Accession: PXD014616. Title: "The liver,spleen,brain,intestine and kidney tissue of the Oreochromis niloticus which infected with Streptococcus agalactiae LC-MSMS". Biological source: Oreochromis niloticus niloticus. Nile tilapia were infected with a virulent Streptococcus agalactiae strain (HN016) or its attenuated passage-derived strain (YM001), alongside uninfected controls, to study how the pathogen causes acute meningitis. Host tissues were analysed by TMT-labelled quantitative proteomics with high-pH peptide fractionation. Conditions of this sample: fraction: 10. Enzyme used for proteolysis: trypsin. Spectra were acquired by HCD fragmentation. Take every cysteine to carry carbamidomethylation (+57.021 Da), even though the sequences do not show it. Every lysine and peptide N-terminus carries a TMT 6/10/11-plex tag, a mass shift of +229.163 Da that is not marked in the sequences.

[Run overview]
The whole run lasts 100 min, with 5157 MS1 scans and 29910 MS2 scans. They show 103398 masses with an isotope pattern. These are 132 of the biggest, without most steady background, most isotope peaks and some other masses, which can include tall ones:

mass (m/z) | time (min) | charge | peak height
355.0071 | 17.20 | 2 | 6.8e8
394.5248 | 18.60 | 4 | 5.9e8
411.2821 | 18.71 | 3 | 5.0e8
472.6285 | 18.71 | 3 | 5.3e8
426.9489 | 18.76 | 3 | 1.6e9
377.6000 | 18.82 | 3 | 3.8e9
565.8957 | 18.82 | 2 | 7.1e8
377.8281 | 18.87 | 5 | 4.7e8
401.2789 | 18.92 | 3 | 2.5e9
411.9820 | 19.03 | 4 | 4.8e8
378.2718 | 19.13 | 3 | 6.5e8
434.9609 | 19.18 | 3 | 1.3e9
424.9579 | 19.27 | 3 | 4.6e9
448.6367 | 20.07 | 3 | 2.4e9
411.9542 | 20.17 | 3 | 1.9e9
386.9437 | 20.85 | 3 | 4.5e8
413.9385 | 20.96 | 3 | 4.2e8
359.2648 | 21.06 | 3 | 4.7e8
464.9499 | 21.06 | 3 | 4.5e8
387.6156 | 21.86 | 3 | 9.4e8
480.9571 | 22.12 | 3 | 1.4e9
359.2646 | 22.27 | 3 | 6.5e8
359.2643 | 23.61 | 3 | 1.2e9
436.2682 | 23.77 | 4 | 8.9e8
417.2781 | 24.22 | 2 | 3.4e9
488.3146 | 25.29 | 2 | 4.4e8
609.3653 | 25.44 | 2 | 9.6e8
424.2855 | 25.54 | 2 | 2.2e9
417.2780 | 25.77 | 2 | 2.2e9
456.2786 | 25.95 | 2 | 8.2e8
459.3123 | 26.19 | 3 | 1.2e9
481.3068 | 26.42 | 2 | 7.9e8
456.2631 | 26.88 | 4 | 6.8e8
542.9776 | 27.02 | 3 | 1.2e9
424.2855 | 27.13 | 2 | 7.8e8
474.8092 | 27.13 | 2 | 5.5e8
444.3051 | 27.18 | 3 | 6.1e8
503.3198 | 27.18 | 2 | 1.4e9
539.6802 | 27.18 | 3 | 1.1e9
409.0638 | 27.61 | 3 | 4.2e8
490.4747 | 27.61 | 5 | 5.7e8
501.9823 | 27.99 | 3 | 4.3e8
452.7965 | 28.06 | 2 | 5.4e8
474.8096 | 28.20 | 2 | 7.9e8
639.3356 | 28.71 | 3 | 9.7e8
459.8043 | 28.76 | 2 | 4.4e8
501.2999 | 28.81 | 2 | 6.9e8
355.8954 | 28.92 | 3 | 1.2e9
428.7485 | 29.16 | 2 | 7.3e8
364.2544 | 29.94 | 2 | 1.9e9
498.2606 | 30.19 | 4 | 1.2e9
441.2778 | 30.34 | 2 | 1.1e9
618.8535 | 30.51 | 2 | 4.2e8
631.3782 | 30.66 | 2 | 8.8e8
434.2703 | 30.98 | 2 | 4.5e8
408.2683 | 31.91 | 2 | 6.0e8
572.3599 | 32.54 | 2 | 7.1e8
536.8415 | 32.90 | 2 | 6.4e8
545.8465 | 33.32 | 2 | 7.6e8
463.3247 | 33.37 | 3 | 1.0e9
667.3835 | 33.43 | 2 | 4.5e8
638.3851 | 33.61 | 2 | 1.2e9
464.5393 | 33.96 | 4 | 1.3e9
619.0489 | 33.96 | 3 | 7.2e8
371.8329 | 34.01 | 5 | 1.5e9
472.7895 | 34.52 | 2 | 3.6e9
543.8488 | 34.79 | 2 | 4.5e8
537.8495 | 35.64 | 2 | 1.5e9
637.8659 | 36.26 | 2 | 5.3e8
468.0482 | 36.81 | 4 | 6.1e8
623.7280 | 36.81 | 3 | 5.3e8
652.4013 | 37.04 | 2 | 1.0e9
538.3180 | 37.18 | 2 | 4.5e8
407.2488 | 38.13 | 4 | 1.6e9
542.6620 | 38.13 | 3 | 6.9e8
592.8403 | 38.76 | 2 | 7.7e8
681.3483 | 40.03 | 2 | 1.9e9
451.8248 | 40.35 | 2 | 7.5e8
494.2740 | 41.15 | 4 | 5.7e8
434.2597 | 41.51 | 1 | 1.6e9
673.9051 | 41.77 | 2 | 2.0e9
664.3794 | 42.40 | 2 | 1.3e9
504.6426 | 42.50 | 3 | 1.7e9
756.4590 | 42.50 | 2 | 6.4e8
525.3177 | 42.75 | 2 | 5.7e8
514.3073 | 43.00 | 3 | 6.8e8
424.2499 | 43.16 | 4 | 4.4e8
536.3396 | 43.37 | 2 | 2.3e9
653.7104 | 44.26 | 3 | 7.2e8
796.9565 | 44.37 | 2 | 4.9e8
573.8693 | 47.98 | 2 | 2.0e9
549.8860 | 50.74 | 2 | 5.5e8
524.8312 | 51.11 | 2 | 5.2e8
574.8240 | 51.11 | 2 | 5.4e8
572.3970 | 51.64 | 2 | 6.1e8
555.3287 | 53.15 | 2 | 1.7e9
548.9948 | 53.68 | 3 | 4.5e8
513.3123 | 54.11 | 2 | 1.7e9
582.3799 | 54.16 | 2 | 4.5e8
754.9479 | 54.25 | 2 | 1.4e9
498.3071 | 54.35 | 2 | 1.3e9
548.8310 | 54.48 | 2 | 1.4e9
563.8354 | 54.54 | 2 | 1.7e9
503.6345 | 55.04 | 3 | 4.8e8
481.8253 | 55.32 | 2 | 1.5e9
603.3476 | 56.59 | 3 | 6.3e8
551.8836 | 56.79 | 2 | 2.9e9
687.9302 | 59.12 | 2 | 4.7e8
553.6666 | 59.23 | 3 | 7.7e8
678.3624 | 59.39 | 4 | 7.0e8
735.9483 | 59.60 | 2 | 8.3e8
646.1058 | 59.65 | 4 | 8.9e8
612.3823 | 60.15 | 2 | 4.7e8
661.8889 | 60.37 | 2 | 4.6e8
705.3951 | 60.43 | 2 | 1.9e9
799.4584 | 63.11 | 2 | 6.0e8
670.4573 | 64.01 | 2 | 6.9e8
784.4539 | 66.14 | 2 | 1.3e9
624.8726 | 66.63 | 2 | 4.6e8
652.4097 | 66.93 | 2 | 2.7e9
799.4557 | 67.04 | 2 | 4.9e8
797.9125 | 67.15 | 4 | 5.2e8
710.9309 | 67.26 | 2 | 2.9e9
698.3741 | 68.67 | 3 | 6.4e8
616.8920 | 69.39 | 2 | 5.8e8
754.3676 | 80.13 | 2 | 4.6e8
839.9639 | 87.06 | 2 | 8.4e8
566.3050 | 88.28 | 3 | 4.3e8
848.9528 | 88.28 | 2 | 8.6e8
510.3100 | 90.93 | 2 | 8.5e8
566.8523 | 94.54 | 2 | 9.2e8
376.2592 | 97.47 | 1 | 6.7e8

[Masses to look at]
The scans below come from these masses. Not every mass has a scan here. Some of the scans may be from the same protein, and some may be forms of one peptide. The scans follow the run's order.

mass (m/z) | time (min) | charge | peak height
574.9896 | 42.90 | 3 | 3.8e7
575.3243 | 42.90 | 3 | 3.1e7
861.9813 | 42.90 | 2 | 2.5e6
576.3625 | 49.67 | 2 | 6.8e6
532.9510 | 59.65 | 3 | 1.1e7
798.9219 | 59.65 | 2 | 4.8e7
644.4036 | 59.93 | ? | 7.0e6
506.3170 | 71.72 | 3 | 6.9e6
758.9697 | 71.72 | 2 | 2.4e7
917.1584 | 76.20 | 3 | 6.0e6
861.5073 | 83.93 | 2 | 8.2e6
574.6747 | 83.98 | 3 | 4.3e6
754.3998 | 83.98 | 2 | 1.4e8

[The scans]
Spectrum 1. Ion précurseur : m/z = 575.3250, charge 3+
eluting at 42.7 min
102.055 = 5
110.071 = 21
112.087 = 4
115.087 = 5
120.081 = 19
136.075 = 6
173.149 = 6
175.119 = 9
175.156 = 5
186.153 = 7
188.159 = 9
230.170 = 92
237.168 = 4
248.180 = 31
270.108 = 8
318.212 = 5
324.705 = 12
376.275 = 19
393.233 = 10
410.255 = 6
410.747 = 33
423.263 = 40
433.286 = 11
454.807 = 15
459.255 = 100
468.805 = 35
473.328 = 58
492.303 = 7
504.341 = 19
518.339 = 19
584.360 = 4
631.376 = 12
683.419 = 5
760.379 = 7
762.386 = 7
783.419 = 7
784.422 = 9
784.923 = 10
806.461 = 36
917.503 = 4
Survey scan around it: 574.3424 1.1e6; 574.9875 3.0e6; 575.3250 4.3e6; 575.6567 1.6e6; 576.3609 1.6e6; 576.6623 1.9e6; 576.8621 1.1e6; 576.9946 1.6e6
Marked peaks:
| m/z | ion |
|---|---|
| 376.275 | y1 +K |
| 473.328 | y2 +P |
| 237.168 | y2^2 |
| 806.461 | y5 +GFE |
| 393.233 | b1 +Y |
| 492.303 | b2 +V |
| 324.705 | b3^2 +R |
| 917.503 | b6 +PGN(deam) |
| 459.255 | b6^2 |
| 584.360 | y3-H2O |
| 631.376 | b3-NH3 |
| 270.108 | int PGN(deam) |
| 102.055 | imm(E) |
| 112.087 | imm(R-NH3) |
| 120.081 | imm(F) |
| 136.075 | imm(Y) |
| 230.170 | whole tag |
Candidate: YVRPGN(deam)GFEPK at M+1
Match confidence: 90%

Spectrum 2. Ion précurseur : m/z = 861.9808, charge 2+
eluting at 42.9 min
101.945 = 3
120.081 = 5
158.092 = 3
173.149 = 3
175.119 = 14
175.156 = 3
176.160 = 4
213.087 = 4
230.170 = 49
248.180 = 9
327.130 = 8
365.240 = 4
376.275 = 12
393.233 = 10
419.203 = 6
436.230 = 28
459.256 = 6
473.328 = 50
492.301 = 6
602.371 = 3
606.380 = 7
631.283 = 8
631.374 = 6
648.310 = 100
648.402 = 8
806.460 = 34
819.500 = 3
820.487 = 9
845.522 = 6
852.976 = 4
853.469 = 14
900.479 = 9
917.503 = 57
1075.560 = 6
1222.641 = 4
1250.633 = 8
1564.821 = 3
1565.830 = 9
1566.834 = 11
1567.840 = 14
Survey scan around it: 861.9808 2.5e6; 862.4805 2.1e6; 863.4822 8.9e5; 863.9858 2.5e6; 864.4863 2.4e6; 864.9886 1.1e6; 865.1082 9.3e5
Marked peaks:
| m/z | ion |
|---|---|
| 376.275 | y1 +K |
| 473.328 | y2 +P |
| 602.371 | y3 +E |
| 806.460 | y5 +GF |
| 1075.560 | y8 +PGN(deam) |
| 393.233 | b1 +Y |
| 492.301 | b2 +V |
| 648.402 | b3 +R |
| 917.503 | b6 +PGN(deam) |
| 459.256 | b6^2 |
| 1250.633 | b9 +GFE |
| 631.374 | b3-NH3 |
| 900.479 | b6-NH3 |
| 365.240 | a1 |
| 1222.641 | a9 |
| 852.976 | precursor-H2O^2 |
| 853.469 | precursor-NH3^2 |
| 327.130 | int PGN(deam)G |
| 120.081 | imm(F) |
| 230.170 | whole tag |
Candidate: YVRPGN(deam)GFEPK
Match confidence: 99%

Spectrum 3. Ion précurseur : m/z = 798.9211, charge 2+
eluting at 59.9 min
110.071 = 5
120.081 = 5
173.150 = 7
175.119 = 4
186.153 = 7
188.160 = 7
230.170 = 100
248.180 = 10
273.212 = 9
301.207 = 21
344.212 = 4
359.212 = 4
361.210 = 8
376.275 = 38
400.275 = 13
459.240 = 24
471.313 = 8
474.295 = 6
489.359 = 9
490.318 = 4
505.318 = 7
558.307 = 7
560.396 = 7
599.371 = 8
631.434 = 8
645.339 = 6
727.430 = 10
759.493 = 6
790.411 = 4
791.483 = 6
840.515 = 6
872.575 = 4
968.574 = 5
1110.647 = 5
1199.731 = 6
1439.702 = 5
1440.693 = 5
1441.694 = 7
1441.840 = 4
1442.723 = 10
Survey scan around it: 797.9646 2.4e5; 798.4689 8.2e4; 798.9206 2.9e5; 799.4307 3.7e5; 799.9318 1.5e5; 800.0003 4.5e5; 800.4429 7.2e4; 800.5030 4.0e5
Marked peaks:
| m/z | ion |
|---|---|
| 376.275 | y1 +K |
| 505.318 | y2 +E |
| 344.212 | b1 +N |
| 459.240 | b2 +D |
| 558.307 | b3 +V |
| 645.339 | b4 +S |
| 790.411 | precursor-NH3^2 |
| 120.081 | imm(F) |
| 230.170 | whole tag |
Candidate: NDVSWNFEK
Match confidence: 99%

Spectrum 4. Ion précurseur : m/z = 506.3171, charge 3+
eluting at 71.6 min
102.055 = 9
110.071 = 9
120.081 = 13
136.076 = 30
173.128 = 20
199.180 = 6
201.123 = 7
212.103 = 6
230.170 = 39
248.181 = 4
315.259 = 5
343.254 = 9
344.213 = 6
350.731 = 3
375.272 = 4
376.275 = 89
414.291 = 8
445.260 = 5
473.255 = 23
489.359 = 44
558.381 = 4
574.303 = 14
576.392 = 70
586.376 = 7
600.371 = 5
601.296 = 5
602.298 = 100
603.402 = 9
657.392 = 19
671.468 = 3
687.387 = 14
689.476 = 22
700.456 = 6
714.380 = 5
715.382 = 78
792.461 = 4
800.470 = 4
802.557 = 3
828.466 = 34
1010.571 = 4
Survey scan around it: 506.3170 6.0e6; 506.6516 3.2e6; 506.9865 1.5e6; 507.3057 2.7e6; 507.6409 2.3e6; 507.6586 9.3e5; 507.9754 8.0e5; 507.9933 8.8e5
Marked peaks:
| m/z | ion |
|---|---|
| 376.275 | y1 +K |
| 489.359 | y2 +L |
| 576.392 | y3 +S |
| 689.476 | y4 +L |
| 802.557 | y5 +L |
| 344.213 | b1 +N |
| 473.255 | b2 +E |
| 602.298 | b3 +E |
| 715.382 | b4 +I |
| 828.466 | b5 +L |
| 558.381 | y3-H2O |
| 671.468 | y4-H2O |
| 1010.571 | b7-H2O |
| 445.260 | a2 |
| 574.303 | a3 |
| 687.387 | a4 |
| 800.470 | a5 |
| 173.128 | int LS-CO |
| 201.123 | int LS |
| 102.055 | imm(E) |
| 230.170 | whole tag |
Candidate: NEEILLSLK
Match confidence: 99%

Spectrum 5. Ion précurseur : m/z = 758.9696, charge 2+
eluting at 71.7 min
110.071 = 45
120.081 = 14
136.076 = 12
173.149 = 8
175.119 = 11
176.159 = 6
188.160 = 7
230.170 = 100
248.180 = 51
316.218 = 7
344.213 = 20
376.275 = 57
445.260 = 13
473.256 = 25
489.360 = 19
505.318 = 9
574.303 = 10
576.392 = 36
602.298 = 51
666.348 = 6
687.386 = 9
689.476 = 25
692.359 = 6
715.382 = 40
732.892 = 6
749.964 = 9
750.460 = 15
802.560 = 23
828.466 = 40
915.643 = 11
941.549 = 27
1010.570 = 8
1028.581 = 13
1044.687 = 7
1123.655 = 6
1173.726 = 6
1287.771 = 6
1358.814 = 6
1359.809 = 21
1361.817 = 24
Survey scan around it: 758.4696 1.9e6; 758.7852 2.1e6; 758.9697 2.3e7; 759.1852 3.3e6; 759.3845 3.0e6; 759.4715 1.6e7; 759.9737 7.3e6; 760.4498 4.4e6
Same neutral mass as scan 4, at another charge and at about the same time. Shared peaks include that scan's b3, b4, b5, y1, y2, y3, y4 and y5.
Marked peaks:
| m/z | ion |
|---|---|
| 376.275 | y1 +K |
| 489.360 | y2 +L |
| 576.392 | y3 +S |
| 689.476 | y4 +L |
| 802.560 | y5 +L |
| 915.643 | y6 +I |
| 1044.687 | y7 +E |
| 1173.726 | y8 +E |
| 344.213 | b1 +N |
| 473.256 | b2 +E |
| 602.298 | b3 +E |
| 715.382 | b4 +I |
| 828.466 | b5 +L |
| 941.549 | b6 +L |
| 1028.581 | b7 +S |
| 1010.570 | b7-H2O |
| 1123.655 | b8-H2O |
| 316.218 | a1 |
| 445.260 | a2 |
| 574.303 | a3 |
| 687.386 | a4 |
| 749.964 | precursor-H2O^2 |
| 750.460 | precursor-NH3^2 |
| 230.170 | whole tag |
Candidate: NEEILLSLK
Match confidence: 99%

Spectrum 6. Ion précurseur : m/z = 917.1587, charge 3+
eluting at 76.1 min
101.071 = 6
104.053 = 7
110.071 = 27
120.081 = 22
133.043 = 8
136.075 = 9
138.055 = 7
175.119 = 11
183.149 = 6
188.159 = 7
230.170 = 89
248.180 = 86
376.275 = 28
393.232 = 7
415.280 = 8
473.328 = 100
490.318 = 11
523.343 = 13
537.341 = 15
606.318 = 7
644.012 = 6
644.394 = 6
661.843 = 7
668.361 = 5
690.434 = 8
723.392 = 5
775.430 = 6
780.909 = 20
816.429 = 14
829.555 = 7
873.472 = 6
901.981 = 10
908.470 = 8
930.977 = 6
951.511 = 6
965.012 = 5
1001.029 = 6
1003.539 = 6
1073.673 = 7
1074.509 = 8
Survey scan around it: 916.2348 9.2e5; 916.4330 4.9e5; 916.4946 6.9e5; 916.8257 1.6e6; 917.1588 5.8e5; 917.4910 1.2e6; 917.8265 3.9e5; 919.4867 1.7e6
Marked peaks:
| m/z | ion |
|---|---|
| 376.275 | y1 +K |
| 473.328 | y2 +P |
| 1003.539 | y7 |
| 829.555 | b3 +EKL |
| 415.280 | b3^2 |
| 1073.673 | b5 +PF |
| 537.341 | b5^2 |
| 723.392 | b8^2 +PCD |
| 780.909 | b9^2 +D |
| 816.429 | b10^2 +A |
| 104.053 | imm(M) |
| 120.081 | imm(F) |
| 133.043 | imm(C(cam)) |
| 230.170 | whole tag |
Candidate: EKLPFPCDDALGLMNDPK at M+2
Match confidence: 85%
Alternative assignments: EKLPFPCDDALGLMN(deam)DPK at M+1, probability 5%

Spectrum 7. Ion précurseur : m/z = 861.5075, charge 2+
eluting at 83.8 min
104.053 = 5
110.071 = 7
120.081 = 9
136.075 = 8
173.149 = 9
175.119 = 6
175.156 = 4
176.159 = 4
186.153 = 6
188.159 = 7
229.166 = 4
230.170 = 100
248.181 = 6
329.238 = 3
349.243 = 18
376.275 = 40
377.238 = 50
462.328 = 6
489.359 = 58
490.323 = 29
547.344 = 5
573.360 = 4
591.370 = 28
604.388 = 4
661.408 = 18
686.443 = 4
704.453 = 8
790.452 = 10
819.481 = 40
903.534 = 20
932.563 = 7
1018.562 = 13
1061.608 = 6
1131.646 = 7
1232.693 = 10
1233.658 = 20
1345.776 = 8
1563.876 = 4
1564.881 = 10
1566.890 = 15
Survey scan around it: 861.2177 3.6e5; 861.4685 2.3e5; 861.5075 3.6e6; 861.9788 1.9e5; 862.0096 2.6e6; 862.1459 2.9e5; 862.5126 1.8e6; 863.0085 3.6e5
Marked peaks:
| m/z | ion |
|---|---|
| 376.275 | y1 +K |
| 489.359 | y2 +I |
| 604.388 | y3 +D |
| 661.408 | y4 +G |
| 790.452 | y5 +E |
| 903.534 | y6 +I |
| 1018.562 | y7 +D |
| 1131.646 | y8 +I |
| 1232.693 | y9 +T |
| 1345.776 | y10 +L |
| 377.238 | b1 +F |
| 490.323 | b2 +L |
| 591.370 | b3 +T |
| 704.453 | b4 +I |
| 819.481 | b5 +D |
| 932.563 | b6 +I |
| 1061.608 | b7 +E |
| 1233.658 | b9 +GD |
| 573.360 | b3-H2O |
| 686.443 | b4-H2O |
| 349.243 | a1 |
| 462.328 | a2 |
| 120.081 | imm(F) |
| 230.170 | whole tag |
Candidate: FLTIDIEGDIK
Match confidence: 99%

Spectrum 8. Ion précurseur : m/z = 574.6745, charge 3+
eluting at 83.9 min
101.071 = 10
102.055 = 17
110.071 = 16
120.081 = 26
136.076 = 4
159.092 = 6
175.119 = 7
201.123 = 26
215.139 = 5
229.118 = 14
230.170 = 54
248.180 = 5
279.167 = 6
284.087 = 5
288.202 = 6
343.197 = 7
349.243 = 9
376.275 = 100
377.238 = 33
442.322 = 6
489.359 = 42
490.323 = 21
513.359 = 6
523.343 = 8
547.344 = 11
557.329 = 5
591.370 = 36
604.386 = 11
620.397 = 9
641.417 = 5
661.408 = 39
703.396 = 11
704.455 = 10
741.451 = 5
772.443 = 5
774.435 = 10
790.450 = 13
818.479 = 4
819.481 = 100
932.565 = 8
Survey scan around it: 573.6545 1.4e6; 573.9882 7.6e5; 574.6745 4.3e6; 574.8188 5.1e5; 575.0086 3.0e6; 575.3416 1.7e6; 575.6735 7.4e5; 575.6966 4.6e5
Same neutral mass as scan 7, in a different charge state and at about the same time. The peaks in common include that scan's b4, b5, b6, y1, y2, y3, y4 and y5.
Marked peaks:
| m/z | ion |
|---|---|
| 376.275 | y1 +K |
| 489.359 | y2 +I |
| 604.386 | y3 +D |
| 661.408 | y4 +G |
| 790.450 | y5 +E |
| 377.238 | b1 +F |
| 490.323 | b2 +L |
| 591.370 | b3 +T |
| 704.455 | b4 +I |
| 819.481 | b5 +D |
| 932.565 | b6 +I |
| 772.443 | y5-H2O |
| 349.243 | a1 |
| 201.123 | int ID-CO |
| 215.139 | int LT |
| 229.118 | int ID |
| 102.055 | imm(E) |
| 120.081 | imm(F) |
| 230.170 | whole tag |
Candidate: FLTIDIEGDIK
Match confidence: 99%

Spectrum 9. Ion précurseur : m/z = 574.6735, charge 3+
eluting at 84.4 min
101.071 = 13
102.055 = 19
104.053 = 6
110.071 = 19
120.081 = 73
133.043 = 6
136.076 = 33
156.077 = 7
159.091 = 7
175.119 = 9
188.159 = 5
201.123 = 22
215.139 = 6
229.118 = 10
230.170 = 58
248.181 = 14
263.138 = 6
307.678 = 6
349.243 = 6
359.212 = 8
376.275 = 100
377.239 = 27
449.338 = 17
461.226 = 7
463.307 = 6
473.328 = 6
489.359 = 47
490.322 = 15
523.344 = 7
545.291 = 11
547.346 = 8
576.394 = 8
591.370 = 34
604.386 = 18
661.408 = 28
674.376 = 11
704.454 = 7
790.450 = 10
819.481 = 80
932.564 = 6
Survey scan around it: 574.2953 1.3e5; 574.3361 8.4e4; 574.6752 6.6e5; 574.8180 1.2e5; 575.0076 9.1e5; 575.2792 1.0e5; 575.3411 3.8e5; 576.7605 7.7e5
The same neutral mass as scan 7, in a different charge state. The peaks in common include that scan's b4, b5, b6, y1, y2, y3, y4 and y5.
Marked peaks:
| m/z | ion |
|---|---|
| 376.275 | y1 +K |
| 489.359 | y2 +I |
| 604.386 | y3 +D |
| 661.408 | y4 +G |
| 790.450 | y5 +E |
| 377.239 | b1 +F |
| 490.322 | b2 +L |
| 591.370 | b3 +T |
| 704.454 | b4 +I |
| 819.481 | b5 +D |
| 932.564 | b6 +I |
| 349.243 | a1 |
| 201.123 | int ID-CO |
| 215.139 | int LT |
| 229.118 | int ID |
| 102.055 | imm(E) |
| 120.081 | imm(F) |
| 230.170 | whole tag |
Candidate: FLTIDIEGDIK
Match confidence: 99%

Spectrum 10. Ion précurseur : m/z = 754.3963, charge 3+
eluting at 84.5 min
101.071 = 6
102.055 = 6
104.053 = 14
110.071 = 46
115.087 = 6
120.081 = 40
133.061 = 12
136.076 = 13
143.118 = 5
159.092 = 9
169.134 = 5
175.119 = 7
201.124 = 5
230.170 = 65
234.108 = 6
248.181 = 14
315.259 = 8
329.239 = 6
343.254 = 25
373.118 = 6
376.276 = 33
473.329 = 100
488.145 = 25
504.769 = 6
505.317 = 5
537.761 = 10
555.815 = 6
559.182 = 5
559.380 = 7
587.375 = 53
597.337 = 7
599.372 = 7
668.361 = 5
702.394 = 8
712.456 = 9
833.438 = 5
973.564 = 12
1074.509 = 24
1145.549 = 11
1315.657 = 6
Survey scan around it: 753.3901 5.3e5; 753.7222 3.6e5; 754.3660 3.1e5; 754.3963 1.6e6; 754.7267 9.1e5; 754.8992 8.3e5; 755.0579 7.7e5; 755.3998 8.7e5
Marked peaks:
| m/z | ion |
|---|---|
| 376.276 | y1 +K |
| 473.329 | y2 +P |
| 702.394 | y4 +ND |
| 833.438 | y5 +M |
| 343.254 | b1 +L |
| 587.375 | b3 +PF |
| 1074.509 | b7 |
| 1145.549 | b8 +A |
| 1315.657 | b10 +LG |
| 315.259 | a1 |
| 559.380 | a3 |
| 373.118 | int PCD |
| 488.145 | int PCDD |
| 559.182 | int PCDDA |
| 104.053 | imm(M) |
| 120.081 | imm(F) |
| 230.170 | whole tag |
Candidate: LPFPCDDALGLMNDPK
Match confidence: 99%

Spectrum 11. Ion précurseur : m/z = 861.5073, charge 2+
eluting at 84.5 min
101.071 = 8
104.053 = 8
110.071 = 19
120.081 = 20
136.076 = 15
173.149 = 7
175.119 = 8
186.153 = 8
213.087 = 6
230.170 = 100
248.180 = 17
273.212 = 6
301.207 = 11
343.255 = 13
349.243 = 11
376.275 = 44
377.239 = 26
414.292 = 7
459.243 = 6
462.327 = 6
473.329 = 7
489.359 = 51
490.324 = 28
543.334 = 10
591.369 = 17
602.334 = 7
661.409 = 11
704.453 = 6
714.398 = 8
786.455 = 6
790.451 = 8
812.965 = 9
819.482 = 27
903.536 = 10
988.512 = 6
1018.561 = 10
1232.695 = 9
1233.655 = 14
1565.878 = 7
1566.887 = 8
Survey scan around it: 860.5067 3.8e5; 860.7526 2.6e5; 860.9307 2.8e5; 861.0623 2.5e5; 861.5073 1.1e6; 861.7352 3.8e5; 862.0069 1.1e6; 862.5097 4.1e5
The same precursor as scan 7. Recurring here: that scan's b9, y1, y2, y4, y5, y6, y7 and y9.
Marked peaks:
| m/z | ion |
|---|---|
| 376.275 | y1 +K |
| 489.359 | y2 +I |
| 661.409 | y4 +GD |
| 790.451 | y5 +E |
| 903.536 | y6 +I |
| 1018.561 | y7 +D |
| 1232.695 | y9 +TI |
| 377.239 | b1 +F |
| 490.324 | b2 +L |
| 591.369 | b3 +T |
| 704.453 | b4 +I |
| 819.482 | b5 +D |
| 1233.655 | b9 |
| 349.243 | a1 |
| 462.327 | a2 |
| 120.081 | imm(F) |
| 230.170 | whole tag |
Candidate: FLTIDIEGDIK
Match confidence: 99%

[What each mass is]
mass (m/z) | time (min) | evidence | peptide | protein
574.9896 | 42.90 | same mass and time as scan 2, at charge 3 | YVRPGN(deam)GFEPK | GPX1
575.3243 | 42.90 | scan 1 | YVRPGN(deam)GFEPK at M+1 | GPX1
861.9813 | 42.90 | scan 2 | YVRPGN(deam)GFEPK | GPX1
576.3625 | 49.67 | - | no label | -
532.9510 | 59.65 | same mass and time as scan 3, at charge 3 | NDVSWNFEK | GPX1
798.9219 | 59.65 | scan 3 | NDVSWNFEK | GPX1
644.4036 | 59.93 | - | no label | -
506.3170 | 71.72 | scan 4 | NEEILLSLK | a variant or close relative of GPX1
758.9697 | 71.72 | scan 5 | NEEILLSLK | a variant or close relative of GPX1
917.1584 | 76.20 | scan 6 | EKLPFPCDDALGLMNDPK at M+2 | GPX1
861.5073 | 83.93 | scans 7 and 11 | FLTIDIEGDIK | a variant or close relative of GPX1
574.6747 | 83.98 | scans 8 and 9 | FLTIDIEGDIK | a variant or close relative of GPX1
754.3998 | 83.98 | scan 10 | LPFPCDDALGLMNDPK | GPX1

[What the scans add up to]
- Scans 1, 2, 3, 4, 5, 6, 7, 8, 9, 10 and 11: 6 peptides of Glutathione peroxidase (GPX1, A0A669DEL6) or of its close relatives.